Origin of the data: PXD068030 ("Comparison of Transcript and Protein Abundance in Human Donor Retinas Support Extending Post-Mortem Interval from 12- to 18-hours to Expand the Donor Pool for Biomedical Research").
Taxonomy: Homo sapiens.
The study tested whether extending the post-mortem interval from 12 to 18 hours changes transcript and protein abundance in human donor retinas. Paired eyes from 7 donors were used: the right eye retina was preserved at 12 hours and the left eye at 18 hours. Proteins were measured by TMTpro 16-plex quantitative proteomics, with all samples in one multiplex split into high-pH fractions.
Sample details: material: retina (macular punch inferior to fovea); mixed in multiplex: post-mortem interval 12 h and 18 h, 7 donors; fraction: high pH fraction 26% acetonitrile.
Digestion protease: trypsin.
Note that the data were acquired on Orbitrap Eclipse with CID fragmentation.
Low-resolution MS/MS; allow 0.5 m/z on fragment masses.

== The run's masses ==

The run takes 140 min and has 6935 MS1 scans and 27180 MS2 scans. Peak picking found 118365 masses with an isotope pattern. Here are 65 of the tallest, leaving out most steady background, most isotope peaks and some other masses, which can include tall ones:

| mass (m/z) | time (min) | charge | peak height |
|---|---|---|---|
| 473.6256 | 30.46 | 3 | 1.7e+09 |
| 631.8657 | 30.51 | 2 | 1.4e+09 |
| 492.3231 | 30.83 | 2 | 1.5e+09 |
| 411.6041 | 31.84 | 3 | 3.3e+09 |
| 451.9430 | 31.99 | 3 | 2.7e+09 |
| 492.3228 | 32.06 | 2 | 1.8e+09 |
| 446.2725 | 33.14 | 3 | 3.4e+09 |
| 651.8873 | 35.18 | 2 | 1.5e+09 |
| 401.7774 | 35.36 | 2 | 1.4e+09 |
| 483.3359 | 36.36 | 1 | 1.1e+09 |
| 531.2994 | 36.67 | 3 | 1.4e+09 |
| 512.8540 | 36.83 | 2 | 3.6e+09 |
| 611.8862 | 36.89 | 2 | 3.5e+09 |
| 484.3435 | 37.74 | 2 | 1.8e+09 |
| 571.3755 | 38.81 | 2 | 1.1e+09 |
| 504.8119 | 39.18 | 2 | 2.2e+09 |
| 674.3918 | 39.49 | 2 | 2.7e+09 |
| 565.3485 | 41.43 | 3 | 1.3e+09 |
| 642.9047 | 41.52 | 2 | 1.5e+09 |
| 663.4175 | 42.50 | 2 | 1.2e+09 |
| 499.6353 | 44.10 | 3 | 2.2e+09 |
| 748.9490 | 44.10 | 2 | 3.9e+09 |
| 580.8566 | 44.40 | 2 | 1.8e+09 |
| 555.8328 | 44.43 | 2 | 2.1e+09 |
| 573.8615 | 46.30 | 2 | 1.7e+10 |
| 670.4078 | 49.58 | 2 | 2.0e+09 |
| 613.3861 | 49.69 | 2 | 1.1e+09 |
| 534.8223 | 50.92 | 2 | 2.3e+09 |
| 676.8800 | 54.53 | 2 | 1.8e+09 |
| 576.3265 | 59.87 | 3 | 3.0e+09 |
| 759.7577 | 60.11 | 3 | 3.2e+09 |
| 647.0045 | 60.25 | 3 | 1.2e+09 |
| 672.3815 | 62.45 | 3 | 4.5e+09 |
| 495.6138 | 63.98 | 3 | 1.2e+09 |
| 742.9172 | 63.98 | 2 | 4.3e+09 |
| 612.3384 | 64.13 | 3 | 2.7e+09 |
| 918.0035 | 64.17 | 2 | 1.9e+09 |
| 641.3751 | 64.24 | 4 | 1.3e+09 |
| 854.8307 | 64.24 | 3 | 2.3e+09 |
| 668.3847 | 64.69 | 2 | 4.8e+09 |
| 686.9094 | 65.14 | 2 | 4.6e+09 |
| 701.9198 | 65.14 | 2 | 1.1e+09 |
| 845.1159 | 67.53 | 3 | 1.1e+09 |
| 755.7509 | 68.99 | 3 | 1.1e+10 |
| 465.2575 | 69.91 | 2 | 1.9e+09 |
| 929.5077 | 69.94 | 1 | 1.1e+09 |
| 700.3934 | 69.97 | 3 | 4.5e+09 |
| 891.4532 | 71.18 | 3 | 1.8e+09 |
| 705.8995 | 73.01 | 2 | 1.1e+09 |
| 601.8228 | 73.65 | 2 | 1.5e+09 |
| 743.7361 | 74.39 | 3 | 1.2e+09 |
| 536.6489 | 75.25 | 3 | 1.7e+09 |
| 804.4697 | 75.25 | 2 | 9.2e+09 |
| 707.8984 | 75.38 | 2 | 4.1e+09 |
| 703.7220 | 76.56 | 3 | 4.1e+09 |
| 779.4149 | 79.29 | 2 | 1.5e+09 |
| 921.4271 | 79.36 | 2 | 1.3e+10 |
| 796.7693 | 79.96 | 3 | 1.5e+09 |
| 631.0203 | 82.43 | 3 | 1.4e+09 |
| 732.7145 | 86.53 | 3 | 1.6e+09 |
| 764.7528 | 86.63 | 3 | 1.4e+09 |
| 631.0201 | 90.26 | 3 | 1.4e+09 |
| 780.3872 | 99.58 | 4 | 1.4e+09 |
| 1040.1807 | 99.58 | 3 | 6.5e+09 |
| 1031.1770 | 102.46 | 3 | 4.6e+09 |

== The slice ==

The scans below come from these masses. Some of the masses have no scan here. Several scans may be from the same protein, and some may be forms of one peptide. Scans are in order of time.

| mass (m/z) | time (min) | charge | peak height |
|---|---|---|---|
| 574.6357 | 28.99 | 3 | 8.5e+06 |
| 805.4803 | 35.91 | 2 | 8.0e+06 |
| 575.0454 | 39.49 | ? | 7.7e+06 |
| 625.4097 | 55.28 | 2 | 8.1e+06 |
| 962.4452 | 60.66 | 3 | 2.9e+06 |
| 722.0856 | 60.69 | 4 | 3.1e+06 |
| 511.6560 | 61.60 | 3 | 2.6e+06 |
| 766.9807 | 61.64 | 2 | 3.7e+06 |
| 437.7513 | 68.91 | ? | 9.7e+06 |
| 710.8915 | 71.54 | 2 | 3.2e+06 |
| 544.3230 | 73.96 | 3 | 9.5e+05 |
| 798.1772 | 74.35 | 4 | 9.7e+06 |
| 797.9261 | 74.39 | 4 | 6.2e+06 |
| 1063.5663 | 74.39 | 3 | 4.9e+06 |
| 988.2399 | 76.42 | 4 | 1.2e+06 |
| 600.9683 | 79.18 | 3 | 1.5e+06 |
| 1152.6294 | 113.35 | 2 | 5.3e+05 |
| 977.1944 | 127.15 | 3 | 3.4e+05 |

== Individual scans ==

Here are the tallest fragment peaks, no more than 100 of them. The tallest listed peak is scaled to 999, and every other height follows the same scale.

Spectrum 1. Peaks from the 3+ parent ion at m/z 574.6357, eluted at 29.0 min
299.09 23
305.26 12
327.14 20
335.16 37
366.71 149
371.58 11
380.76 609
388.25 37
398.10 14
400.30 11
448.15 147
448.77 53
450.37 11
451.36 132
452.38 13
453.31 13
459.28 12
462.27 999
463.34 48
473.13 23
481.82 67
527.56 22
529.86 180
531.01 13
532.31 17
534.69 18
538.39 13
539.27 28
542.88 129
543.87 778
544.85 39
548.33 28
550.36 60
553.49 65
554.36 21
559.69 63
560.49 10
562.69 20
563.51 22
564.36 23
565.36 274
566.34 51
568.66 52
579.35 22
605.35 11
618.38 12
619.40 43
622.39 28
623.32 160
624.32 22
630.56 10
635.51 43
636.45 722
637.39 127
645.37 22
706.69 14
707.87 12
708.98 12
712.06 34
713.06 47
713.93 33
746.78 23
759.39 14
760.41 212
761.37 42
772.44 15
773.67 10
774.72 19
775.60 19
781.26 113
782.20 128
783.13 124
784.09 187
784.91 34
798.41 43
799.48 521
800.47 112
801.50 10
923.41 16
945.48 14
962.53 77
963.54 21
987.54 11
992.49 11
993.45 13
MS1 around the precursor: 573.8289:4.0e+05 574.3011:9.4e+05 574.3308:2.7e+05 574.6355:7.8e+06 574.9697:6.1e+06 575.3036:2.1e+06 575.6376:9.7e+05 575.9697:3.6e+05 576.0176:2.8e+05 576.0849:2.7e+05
Peptide call: [TMTpro]-GTC[Carbamidomethyl]HYYANK[TMTpro] - high
From: Collagen alpha-2(IV) chain (COL4A2, P08572)
Assignments: b4 2+ at 380.76, y1 at 451.36, y1 M+1 at 452.38, b5 2+ at 462.27, y5 2+ at 481.82, b6 2+ at 543.87, y2-NH3 at 548.33, y6 2+ at 550.36, y2 at 565.36, y2 M+1 at 566.34, b7 2+ at 579.35, y3-NH3 at 619.40, b3 at 623.32, b3 M+1 at 624.32, y3 at 636.45, y3 M+1 at 637.39, b4 at 760.41, b4 M+1 at 761.37, y4 at 799.48, y4 M+1 at 800.47, y5 at 962.53, y5 M+1 at 963.54

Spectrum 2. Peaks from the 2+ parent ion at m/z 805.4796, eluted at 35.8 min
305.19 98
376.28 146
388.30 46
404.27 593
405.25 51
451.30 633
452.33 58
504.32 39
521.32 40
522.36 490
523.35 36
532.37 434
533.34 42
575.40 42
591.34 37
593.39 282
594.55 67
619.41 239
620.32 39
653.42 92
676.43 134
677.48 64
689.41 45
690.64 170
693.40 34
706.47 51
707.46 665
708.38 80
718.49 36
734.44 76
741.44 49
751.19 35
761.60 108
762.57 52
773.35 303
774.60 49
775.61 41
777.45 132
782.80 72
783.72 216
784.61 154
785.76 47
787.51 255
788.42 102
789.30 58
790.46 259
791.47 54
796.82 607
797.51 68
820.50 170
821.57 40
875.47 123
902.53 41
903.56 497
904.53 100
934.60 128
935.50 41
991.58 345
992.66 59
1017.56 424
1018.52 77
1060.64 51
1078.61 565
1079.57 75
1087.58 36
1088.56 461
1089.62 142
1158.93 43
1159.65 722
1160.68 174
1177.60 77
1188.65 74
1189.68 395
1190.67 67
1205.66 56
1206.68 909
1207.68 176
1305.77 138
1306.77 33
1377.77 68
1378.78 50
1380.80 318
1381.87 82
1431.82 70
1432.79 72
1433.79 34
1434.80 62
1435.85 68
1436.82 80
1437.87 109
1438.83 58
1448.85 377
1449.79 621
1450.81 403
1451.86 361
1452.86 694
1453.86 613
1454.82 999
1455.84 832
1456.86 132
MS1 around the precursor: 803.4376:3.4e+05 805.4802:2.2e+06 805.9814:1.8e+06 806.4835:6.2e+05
Peptide call: [TMTpro]-VQSGNINAAK[TMTpro] - high
From: T-complex protein 1 subunit gamma (CCT3, P49368)
Assignments: a1 at 376.28, b1 at 404.27, b1 M+1 at 405.25, y1 at 451.30, y1 M+1 at 452.33, y2 at 522.36, y2 M+1 at 523.35, b2 at 532.37, b2 M+1 at 533.34, y3-H2O at 575.40, a3 at 591.34, y3 at 593.39, y3 M+1 at 594.55, b3 at 619.41, b3 M+1 at 620.32, b4 at 676.43, b4 M+1 at 677.48, y4-H2O at 689.41, y4 at 707.46, y4 M+1 at 708.38, b5 at 790.46, b5 M+1 at 791.47, parent-H2O 2+ at 796.82, y5 at 820.50, y5 M+1 at 821.57, b6 at 903.56, b6 M+1 at 904.53, y6 at 934.60, y6 M+1 at 935.50, y7 at 991.58, y7 M+1 at 992.66, b7 at 1017.56, b7 M+1 at 1018.52, y8 at 1078.61, y8 M+1 at 1079.57, b8 at 1088.56, b8 M+1 at 1089.62, b9 at 1159.65, b9 M+1 at 1160.68, y9-H2O at 1188.65, y9 at 1206.68, y9 M+1 at 1207.68

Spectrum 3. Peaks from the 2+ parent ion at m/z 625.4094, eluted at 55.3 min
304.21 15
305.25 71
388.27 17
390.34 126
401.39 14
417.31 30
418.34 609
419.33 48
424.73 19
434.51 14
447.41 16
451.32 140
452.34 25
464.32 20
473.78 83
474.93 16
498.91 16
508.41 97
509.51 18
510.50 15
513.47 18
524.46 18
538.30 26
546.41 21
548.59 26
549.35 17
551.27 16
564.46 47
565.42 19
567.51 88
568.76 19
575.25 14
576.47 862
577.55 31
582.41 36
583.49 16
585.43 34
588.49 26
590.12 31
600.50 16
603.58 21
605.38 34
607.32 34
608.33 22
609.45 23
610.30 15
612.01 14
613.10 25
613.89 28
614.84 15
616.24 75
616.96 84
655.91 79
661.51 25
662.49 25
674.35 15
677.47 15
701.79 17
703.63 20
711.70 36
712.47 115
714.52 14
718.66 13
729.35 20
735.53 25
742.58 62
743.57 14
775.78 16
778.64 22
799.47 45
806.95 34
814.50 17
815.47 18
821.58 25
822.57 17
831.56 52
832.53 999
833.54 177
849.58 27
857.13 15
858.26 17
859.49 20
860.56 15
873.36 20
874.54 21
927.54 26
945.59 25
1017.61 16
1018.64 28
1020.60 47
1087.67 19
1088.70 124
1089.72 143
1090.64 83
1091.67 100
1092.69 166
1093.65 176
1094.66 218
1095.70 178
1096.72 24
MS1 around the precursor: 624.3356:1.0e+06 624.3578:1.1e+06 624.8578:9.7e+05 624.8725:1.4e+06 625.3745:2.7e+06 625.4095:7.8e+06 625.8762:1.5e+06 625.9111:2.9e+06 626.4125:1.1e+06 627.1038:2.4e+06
Peptide call: [TMTpro]-IGLPGGK[TMTpro] - medium / [TMTpro]-LGLPGGK[TMTpro] - very low
From: Collagen alpha-2(IV) chain (COL4A2, P08572) (or a close relative), if the peptide is right
Assignments under the best match: a1 at 390.34, b1 at 418.34, b1 M+1 at 419.33, y1 at 451.32, y1 M+1 at 452.34, y2 at 508.41, y2 M+1 at 509.51, b3 at 588.49, y4 at 662.49, b5 at 742.58, b5 M+1 at 743.57, b6 at 799.47, y6 at 832.53, y6 M+1 at 833.54

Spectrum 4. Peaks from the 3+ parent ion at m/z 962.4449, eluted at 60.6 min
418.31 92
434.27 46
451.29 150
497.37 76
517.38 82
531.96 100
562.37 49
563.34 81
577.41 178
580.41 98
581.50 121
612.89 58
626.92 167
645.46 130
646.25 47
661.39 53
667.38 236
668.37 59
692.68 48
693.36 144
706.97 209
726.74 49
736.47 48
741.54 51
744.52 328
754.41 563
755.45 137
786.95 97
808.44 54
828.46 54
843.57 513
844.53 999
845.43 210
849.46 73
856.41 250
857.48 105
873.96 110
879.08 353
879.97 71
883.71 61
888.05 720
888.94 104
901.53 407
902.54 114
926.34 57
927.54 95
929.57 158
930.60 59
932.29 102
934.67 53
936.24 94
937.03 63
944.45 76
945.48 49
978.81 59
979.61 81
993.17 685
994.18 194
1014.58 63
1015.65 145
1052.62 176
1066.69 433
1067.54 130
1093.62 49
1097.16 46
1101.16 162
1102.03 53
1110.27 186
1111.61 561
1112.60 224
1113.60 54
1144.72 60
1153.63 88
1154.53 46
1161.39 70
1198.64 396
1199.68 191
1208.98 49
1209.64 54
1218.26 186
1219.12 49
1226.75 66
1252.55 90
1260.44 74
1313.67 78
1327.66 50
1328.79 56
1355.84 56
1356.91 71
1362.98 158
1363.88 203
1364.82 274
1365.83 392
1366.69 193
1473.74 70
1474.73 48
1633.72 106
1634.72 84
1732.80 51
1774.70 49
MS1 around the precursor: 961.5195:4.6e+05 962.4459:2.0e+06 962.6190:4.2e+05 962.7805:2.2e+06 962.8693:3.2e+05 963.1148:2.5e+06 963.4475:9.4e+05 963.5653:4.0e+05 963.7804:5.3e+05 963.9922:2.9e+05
Peptide call: [TMTpro]-EAGMYHC[Carbamidomethyl]VC[Carbamidomethyl]C[Carbamidomethyl]DSPLFSSEK[TMTpro] - high
From: Methionine-R-sulfoxide reductase B2, mitochondrial (MSRB2, Q9Y3D2)
Assignments: y1 at 451.29, b6 2+ at 497.37, y2-NH3 at 563.34, b7 2+ at 577.41, y2 at 580.41, b8 2+ at 626.92, y3 at 667.38, y3 M+1 at 668.37, b4 at 693.36, b9 2+ at 706.97, y4-H2O at 736.47, y4 at 754.41, y4 M+1 at 755.45, b10 2+ at 786.95, y11-H2O 2+ at 808.44, a5 at 828.46, b11 2+ at 844.53, b5 at 856.41, b5 M+1 at 857.48, b12-H2O 2+ at 879.08, b12 2+ at 888.05, y5 at 901.53, y5 M+1 at 902.54, b13-H2O 2+ at 927.54, b13 2+ at 936.24, b14 2+ at 993.17, y6 at 1014.58, y14 2+ at 1015.65, b15 2+ at 1066.69, y7-H2O at 1093.62, y15 2+ at 1097.16, b16-H2O 2+ at 1101.16, b16 2+ at 1110.27, y7 at 1111.61, y7 M+1 at 1112.60, y8 at 1198.64, y8 M+1 at 1199.68, b18-H2O 2+ at 1208.98, b18 2+ or y18-NH3 2+ at 1218.26, y18 2+ at 1226.75, b8 at 1252.55, y9 at 1313.67, y10 at 1473.74, y10 M+1 at 1474.73, y11 at 1633.72, y11 M+1 at 1634.72, y12 at 1732.80, b12 at 1774.70

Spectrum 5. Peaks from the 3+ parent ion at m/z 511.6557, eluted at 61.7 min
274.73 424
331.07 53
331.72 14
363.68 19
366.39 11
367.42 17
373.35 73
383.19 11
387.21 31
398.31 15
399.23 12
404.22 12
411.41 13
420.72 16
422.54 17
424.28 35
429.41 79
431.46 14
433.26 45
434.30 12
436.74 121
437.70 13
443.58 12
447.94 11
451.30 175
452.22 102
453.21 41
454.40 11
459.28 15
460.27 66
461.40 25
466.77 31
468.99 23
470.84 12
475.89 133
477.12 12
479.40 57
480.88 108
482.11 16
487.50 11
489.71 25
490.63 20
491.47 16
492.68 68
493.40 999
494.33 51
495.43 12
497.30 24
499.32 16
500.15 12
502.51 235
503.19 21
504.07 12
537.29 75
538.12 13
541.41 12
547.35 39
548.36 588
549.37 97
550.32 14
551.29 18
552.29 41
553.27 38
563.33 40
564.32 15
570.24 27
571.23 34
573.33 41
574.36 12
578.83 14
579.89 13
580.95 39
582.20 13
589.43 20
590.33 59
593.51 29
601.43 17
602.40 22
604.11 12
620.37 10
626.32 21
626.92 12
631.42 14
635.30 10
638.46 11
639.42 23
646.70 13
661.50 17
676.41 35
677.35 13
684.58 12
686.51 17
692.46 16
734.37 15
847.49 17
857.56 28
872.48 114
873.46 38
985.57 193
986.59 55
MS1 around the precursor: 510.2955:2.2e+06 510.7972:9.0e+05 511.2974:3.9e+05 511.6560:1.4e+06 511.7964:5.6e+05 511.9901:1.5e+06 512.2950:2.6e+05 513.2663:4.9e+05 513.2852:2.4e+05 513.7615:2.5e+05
Peptide call: [TMTpro]-EELPVIPK[TMTpro] - high
From: Coiled-coil domain-containing protein 86 (CCDC86, Q9H6F5)
Assignments: y2 2+ at 274.73, y5 2+ at 429.41, y1-H2O at 433.26, b5 2+ at 436.74, y1 at 451.30, b6 2+ at 493.40, y2 at 548.36, y2 M+1 at 549.37, b2 at 563.33, b2 M+1 at 564.32, b3 at 676.41, b3 M+1 at 677.35, y5 at 857.56, b5 at 872.48, b5 M+1 at 873.46, b6 at 985.57, b6 M+1 at 986.59

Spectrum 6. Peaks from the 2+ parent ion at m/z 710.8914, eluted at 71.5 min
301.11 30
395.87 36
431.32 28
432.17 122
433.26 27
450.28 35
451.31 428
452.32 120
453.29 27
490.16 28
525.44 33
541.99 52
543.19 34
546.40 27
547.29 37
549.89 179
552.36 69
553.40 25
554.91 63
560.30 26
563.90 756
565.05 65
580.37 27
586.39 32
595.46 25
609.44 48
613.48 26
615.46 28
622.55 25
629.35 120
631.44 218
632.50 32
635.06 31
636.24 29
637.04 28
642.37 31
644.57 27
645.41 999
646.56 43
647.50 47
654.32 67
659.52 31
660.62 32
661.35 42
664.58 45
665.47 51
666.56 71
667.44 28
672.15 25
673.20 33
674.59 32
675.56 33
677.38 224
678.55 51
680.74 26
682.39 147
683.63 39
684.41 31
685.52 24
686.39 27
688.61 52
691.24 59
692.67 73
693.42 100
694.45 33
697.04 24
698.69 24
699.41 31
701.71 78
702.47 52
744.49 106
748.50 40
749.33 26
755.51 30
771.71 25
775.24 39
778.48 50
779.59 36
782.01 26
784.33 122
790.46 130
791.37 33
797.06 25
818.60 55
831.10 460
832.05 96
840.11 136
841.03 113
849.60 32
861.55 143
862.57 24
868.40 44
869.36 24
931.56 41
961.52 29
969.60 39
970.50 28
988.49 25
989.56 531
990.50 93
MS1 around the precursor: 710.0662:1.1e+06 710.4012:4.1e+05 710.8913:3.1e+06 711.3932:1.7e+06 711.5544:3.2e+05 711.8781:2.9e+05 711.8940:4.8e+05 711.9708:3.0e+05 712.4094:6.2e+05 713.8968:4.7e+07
Peptide call: [TMTpro]-GISDLAQHYL - high
From: T-complex protein 1 subunit gamma (CCT3, P49368)
Assignments: y3 at 432.17, y3 M+1 at 433.26, y4 at 560.30, b8 2+ at 563.90, y5 at 631.44, y5 M+1 at 632.50, b9 2+ at 645.41, b4 at 677.38, b4 M+1 at 678.55, y6 at 744.49, b5 at 790.46, b5 M+1 at 791.37, b6 at 861.55, b6 M+1 at 862.57, b7 at 989.56, b7 M+1 at 990.50

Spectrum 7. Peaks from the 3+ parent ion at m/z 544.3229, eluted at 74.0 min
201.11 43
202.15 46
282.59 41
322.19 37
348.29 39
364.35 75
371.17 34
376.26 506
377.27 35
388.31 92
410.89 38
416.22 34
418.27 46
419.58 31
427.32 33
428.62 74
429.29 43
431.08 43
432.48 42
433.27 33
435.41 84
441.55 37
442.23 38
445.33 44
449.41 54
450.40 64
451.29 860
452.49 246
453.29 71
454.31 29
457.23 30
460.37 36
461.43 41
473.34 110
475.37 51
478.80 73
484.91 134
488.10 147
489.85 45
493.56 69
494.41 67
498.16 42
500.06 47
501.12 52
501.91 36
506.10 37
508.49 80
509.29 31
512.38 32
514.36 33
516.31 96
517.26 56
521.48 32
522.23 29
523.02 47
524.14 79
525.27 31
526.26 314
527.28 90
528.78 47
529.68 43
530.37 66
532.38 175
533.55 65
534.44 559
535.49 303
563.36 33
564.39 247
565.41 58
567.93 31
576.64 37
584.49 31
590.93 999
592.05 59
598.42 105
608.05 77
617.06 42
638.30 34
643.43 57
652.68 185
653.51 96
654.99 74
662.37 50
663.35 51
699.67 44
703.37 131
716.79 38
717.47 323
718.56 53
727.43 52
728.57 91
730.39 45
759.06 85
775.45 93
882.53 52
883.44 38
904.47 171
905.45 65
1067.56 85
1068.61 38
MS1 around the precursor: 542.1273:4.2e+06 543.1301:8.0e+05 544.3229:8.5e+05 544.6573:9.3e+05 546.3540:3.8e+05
Peptide call: [TMTpro]-DELIEYIK[TMTpro] - high
From: Coiled-coil domain-containing protein 91 (CCDC91, Q7Z6B0)
Assignments: b4 2+ at 388.31, y1 at 451.29, y1 M+1 at 452.49, b6 2+ at 534.44, y2 at 564.39, y2 M+1 at 565.41, b7 2+ at 590.93, b3 at 662.37, y3 at 727.43, b4 at 775.45, b5 at 904.47, b5 M+1 at 905.45, b6 at 1067.56, b6 M+1 at 1068.61

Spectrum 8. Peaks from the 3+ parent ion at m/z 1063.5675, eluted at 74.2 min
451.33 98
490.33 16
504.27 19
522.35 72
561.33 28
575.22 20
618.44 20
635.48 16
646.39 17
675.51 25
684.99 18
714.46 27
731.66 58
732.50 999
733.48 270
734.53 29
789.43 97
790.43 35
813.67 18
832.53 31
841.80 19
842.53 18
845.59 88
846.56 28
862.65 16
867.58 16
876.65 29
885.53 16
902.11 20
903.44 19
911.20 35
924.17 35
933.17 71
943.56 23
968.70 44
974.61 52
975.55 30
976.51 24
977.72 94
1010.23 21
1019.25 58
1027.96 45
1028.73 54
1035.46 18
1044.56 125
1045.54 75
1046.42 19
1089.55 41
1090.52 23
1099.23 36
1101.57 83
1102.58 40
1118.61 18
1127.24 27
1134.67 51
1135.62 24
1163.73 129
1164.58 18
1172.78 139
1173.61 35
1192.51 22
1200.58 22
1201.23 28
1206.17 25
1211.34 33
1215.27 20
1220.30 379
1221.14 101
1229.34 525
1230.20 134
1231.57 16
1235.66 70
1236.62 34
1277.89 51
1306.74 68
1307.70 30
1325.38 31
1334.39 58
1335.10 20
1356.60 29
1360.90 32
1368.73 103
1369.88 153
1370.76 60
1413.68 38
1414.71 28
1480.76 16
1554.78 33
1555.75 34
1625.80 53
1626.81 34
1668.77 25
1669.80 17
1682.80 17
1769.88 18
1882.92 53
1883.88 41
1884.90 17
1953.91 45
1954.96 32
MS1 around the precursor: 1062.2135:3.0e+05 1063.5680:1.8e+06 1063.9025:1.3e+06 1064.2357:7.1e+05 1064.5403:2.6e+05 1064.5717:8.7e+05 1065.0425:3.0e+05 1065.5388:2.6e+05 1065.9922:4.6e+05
Peptide call: [TMTpro]-GQAGGGGPGTGPGLGEAGSLATC[Carbamidomethyl]ELPLAK[TMTpro] - high
From: Methionine-R-sulfoxide reductase B2, mitochondrial (MSRB2, Q9Y3D2)
Assignments: y1 at 451.33, b2 at 490.33, y2 at 522.35, b3 at 561.33, y3 at 635.48, b5 at 675.51, y4 at 732.50, y4 M+1 at 733.48, b7 at 789.43, b7 M+1 at 790.43, y5 at 845.59, y5 M+1 at 846.56, y15 2+ at 911.20, b9 at 943.56, y6 at 974.61, y6 M+1 at 975.55, b21 2+ at 977.72, b22 2+ at 1027.96, b10 at 1044.56, b10 M+1 at 1045.54, b11 at 1101.57, b11 M+1 at 1102.58, y7 at 1134.67, y7 M+1 at 1135.62, b24-H2O 2+ at 1163.73, b24 2+ at 1172.78, y22 2+ at 1200.58, b25-H2O 2+ or y23-H2O 2+ at 1220.30, y23 2+ or b25 2+ at 1229.34, y8 at 1235.66, y8 M+1 at 1236.62, y9 at 1306.74, y9 M+1 at 1307.70, b27 2+ at 1334.39, b14 at 1368.73, b28 2+ at 1369.88, b16 at 1554.78, b16 M+1 at 1555.75, b17 at 1625.80, b17 M+1 at 1626.81, b19 at 1769.88, b20 at 1882.92, b20 M+1 at 1883.88, b21 at 1953.91, b21 M+1 at 1954.96

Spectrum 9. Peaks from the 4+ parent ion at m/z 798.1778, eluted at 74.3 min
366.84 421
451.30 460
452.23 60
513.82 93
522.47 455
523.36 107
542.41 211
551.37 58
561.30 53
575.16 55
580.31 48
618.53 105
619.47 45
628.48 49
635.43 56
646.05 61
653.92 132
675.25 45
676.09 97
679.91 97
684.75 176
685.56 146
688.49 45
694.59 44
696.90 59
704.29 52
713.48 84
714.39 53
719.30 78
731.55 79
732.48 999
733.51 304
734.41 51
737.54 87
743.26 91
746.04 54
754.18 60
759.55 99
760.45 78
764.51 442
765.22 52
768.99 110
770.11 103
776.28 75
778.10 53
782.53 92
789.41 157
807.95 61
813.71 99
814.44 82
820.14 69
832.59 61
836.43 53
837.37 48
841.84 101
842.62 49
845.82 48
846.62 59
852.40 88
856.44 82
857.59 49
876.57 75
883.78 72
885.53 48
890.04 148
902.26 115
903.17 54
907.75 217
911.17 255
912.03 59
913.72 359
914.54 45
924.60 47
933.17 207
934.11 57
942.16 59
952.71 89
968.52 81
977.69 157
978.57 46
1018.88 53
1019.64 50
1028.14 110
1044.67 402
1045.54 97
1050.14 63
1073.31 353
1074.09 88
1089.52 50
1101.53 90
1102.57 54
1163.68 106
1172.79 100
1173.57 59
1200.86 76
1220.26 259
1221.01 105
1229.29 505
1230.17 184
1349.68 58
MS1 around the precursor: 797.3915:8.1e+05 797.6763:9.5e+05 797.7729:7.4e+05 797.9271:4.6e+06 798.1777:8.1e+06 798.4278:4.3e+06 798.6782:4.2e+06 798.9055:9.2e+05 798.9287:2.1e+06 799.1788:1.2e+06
Peptide call: [TMTpro]-GQAGGGGPGTGPGLGEAGSLATC[Carbamidomethyl]ELPLAK[TMTpro] at M+1 - high
From: Methionine-R-sulfoxide reductase B2, mitochondrial (MSRB2, Q9Y3D2)
Assignments: y4 2+ or b6 2+ at 366.84, y1 at 451.30, y1 M+1 at 452.23, y2 at 522.47, y2 M+1 at 523.36, b3 at 561.30, y3 at 635.43, y9 2+ at 653.92, b14-H2O 2+ at 676.09, b14 2+ at 684.75, b15 2+ at 713.48, y4 or b6 at 732.48, b16-H2O 2+ at 768.99, b16 2+ at 778.10, y12 2+ at 782.53, b7 at 789.41, b17 2+ at 813.71, b18 2+ at 841.84, b19 2+ at 885.53, y15 2+ at 911.17, b20-H2O 2+ at 933.17, b20 2+ at 942.16, b21-H2O 2+ at 968.52, b21 2+ at 977.69, b22 2+ at 1028.14, y18 2+ or b10 at 1044.67, y19 2+ at 1073.31, b11 at 1101.53, b11 M+1 at 1102.57, b24-H2O 2+ at 1163.68, b24 2+ at 1172.79, y22 2+ at 1200.86, b25-H2O 2+ or y23-H2O 2+ at 1220.26, y23 2+ or b25 2+ at 1229.29

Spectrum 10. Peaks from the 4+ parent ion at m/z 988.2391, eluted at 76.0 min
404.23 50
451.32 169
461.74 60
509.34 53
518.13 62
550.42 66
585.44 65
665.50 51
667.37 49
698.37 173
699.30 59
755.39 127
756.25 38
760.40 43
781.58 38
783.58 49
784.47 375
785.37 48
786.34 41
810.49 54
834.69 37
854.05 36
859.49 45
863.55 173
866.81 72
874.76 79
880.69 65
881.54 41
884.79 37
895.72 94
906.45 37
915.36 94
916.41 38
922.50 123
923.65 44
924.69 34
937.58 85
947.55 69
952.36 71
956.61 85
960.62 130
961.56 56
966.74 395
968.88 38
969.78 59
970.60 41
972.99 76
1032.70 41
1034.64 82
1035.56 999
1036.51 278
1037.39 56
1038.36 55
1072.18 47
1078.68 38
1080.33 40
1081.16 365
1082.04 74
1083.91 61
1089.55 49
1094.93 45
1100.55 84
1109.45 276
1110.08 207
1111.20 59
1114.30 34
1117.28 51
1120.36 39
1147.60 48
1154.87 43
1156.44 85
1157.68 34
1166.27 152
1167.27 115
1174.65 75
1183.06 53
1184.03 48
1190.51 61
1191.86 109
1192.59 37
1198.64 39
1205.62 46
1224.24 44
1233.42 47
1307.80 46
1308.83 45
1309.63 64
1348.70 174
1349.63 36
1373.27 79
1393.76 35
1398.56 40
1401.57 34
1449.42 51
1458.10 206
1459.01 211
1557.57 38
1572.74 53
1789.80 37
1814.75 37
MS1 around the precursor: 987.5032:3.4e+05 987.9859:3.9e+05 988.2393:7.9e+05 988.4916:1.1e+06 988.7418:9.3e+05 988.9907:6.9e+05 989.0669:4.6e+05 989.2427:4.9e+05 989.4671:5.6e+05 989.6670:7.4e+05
Peptide call: [TMTpro]-GFP[Oxidation]GDAGLP[Oxidation]GPP[Oxidation]GFLGPP[Oxidation]GPAGTP[Oxidation]GQIDC[Carbamidomethyl]DTDVK[TMTpro] - medium
From: Collagen alpha-2(IV) chain (COL4A2, P08572), if the peptide is right
Assignments: y1 at 451.32, b2 at 509.34, y2 at 550.42, y3 at 665.50, y11 2+ at 784.47, y13 2+ or y5-H2O at 863.55, b16 2+ at 895.72, b7 at 922.50, b7 M+1 at 923.65, y17 2+ at 1032.70, b8 at 1035.56, b8 M+1 at 1036.51, y18 2+ at 1081.16, y19-H2O 2+ at 1100.55, y19 2+ at 1109.45, y7 at 1156.44, y20 2+ at 1166.27, b23 2+ at 1191.86, b10 at 1205.62, y24 2+ at 1373.27, y26 2+ at 1458.10, b16 at 1789.80

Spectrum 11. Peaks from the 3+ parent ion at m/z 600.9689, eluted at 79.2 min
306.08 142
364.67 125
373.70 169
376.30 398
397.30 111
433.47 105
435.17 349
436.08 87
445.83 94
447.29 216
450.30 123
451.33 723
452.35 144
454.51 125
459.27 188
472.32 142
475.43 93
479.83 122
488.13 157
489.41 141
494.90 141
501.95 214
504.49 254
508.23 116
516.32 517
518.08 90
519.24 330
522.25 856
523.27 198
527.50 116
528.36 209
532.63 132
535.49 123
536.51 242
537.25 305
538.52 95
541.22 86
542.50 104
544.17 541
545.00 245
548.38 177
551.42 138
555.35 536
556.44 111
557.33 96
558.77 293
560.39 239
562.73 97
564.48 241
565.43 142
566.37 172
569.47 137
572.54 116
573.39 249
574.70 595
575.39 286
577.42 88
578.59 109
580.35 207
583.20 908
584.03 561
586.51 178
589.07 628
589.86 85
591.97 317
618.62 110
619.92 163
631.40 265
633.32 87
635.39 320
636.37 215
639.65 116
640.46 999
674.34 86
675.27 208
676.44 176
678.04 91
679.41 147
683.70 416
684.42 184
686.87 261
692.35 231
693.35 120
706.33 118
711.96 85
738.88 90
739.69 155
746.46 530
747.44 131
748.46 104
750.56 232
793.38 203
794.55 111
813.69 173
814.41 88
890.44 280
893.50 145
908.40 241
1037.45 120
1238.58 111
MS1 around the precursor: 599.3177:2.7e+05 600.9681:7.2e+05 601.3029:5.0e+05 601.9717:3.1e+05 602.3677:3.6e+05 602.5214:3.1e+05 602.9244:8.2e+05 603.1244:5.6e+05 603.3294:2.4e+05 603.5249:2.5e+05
Peptide call: [TMTpro]-APSWFDTGLSEMR - high
From: Alpha-crystallin B chain (CRYAB, P02511)
Assignments: b1 at 376.30, y7 2+ at 397.30, y3 at 435.17, y3 M+1 at 436.08, y4 at 522.25, y4 M+1 at 523.27, y9 2+ at 528.36, b7 2+ at 555.35, b3 at 560.39, y5 at 635.39, b9 2+ at 640.46, b10 2+ at 683.70, y6 at 692.35, y6 M+1 at 693.35, b4 at 746.46, b4 M+1 at 747.44, y7 at 793.38, y7 M+1 at 794.55, b5 at 893.50, y8 at 908.40

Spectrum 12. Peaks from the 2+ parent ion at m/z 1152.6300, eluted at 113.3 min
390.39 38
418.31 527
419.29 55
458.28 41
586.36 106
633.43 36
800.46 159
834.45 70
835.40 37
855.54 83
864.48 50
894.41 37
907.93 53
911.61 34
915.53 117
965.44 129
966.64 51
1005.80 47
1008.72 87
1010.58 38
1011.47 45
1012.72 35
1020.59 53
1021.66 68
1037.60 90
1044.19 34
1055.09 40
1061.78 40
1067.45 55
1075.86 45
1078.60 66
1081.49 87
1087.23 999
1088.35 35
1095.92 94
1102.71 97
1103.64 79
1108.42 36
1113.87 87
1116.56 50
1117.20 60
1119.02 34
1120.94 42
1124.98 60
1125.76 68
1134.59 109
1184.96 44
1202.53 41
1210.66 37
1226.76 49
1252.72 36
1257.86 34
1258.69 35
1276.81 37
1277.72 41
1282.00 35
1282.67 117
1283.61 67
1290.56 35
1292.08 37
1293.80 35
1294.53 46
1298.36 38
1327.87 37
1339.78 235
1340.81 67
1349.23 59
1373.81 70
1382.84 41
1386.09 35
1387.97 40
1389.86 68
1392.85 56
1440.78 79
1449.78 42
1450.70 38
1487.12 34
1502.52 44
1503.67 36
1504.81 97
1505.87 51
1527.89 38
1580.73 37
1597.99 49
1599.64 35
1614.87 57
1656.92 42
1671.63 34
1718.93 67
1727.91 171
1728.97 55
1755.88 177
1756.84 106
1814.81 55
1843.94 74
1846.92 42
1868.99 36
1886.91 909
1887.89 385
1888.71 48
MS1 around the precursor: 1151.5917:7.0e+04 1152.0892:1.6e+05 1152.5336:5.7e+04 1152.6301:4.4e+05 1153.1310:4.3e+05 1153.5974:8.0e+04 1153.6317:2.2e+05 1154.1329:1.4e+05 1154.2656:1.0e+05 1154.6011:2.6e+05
Peptide call: [TMTpro]-IPADVDPLTITSSLSSDGVL - high
From: Alpha-crystallin B chain (CRYAB, P02511)
Assignments: b1 at 418.31, b1 M+1 at 419.29, b3 at 586.36, b5 at 800.46, y9 at 864.48, b6 at 915.53, y10 at 965.44, y10 M+1 at 966.64, y11 at 1078.60, b8 at 1125.76, b9 at 1226.76, b10 at 1339.78, b10 M+1 at 1340.81, y14 at 1389.86, b11 at 1440.78, y15 at 1504.81, y15 M+1 at 1505.87, b12 at 1527.89, b13 at 1614.87, y17 at 1718.93, b14 at 1727.91, b14 M+1 at 1728.97, y19-H2O at 1868.99, y19 at 1886.91, y19 M+1 at 1887.89

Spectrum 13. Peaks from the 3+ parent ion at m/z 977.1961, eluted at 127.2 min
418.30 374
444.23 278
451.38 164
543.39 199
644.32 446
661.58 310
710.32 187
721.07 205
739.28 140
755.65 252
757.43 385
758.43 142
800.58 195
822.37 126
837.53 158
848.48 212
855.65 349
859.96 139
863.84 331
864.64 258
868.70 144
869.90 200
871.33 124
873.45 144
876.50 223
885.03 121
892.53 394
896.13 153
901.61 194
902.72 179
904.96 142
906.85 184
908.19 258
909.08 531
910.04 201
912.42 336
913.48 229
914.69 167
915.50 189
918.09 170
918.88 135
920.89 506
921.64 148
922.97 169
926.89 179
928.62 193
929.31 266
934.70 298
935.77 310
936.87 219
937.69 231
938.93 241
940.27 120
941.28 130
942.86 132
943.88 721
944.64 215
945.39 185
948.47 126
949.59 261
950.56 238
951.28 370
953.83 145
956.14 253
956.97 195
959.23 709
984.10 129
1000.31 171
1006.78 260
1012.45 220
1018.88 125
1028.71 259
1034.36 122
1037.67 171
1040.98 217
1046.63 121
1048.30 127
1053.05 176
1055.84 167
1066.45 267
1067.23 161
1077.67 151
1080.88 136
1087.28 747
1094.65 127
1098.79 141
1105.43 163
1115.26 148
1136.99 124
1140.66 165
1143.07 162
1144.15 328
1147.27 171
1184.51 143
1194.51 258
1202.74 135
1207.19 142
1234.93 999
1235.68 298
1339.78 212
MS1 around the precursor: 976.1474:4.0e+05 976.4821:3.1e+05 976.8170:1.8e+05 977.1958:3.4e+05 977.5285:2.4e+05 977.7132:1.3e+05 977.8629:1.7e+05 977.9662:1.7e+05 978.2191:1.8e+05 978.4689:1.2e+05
Relative to scan 12, this peptide measures about 625.32 Da heavier. The peaks in common include scan 12's b1, b5, b6 and b10.
Peptide call: [TMTpro]-IPADVDPLTITSSLSSDGVLTVN[Deamidated]GPR - fairly high
From: Alpha-crystallin B chain (CRYAB, P02511)
Assignments: b1 at 418.30, y4 at 444.23, y5 at 543.39, y6 at 644.32, y7 at 757.43, y7 M+1 at 758.43, b5 at 800.58, b14-H2O 2+ at 855.65, b15 2+ at 908.19, y9 at 913.48, b6 at 915.50, y19 2+ at 959.23, b18 2+ at 1037.67, b19 2+ at 1087.28, y22 2+ at 1115.26, y12 at 1202.74, b22-H2O 2+ at 1234.93, b10 at 1339.78

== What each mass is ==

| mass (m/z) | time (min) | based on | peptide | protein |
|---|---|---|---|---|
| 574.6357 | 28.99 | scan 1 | [TMTpro]-GTC[Carbamidomethyl]HYYANK[TMTpro] | COL4A2 |
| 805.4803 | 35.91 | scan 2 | [TMTpro]-VQSGNINAAK[TMTpro] | CCT3 |
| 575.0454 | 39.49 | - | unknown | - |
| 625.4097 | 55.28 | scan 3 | [TMTpro]-IGLPGGK[TMTpro] (uncertain) | COL4A2 (or a close relative), if the peptide is right |
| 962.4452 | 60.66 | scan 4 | [TMTpro]-EAGMYHC[Carbamidomethyl]VC[Carbamidomethyl]C[Carbamidomethyl]DSPLFSSEK[TMTpro] | MSRB2 |
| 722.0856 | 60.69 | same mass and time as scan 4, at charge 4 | [TMTpro]-EAGMYHC[Carbamidomethyl]VC[Carbamidomethyl]C[Carbamidomethyl]DSPLFSSEK[TMTpro] | MSRB2 |
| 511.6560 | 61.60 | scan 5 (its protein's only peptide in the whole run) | [TMTpro]-EELPVIPK[TMTpro] | CCDC86 (rests on one peptide) |
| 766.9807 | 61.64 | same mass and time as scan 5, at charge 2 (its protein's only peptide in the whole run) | [TMTpro]-EELPVIPK[TMTpro] | CCDC86 (rests on one peptide) |
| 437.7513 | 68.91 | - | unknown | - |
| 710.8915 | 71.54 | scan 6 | [TMTpro]-GISDLAQHYL | CCT3 |
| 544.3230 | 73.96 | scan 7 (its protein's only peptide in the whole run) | [TMTpro]-DELIEYIK[TMTpro] | CCDC91 (rests on one peptide) |
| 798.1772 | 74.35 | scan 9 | [TMTpro]-GQAGGGGPGTGPGLGEAGSLATC[Carbamidomethyl]ELPLAK[TMTpro] at M+1 | MSRB2 |
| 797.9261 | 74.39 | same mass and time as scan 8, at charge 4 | [TMTpro]-GQAGGGGPGTGPGLGEAGSLATC[Carbamidomethyl]ELPLAK[TMTpro] | MSRB2 |
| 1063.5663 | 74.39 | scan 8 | [TMTpro]-GQAGGGGPGTGPGLGEAGSLATC[Carbamidomethyl]ELPLAK[TMTpro] | MSRB2 |
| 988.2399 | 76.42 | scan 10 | [TMTpro]-GFP[Oxidation]GDAGLP[Oxidation]GPP[Oxidation]GFLGPP[Oxidation]GPAGTP[Oxidation]GQIDC[Carbamidomethyl]DTDVK[TMTpro] (uncertain) | COL4A2, if the peptide is right |
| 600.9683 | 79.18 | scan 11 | [TMTpro]-APSWFDTGLSEMR | CRYAB |
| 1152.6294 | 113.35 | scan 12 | [TMTpro]-IPADVDPLTITSSLSSDGVL | CRYAB |
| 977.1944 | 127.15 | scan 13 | [TMTpro]-IPADVDPLTITSSLSSDGVLTVN[Deamidated]GPR | CRYAB |

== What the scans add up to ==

- Scans 2 and 6: 2 peptides of T-complex protein 1 subunit gamma (CCT3, P49368). These scans cover residues 22-31 and 295-304 of its 545 residues.
- Scans 4, 8 and 9: 2 peptides of Methionine-R-sulfoxide reductase B2, mitochondrial (MSRB2, Q9Y3D2). These scans cover residues 23-51 and 84-102 of its 182 residues.
- Scans 11, 12 and 13: 3 peptides of Alpha-crystallin B chain (CRYAB, P02511). These scans cover residues 57-69 and 124-149 of its 175 residues.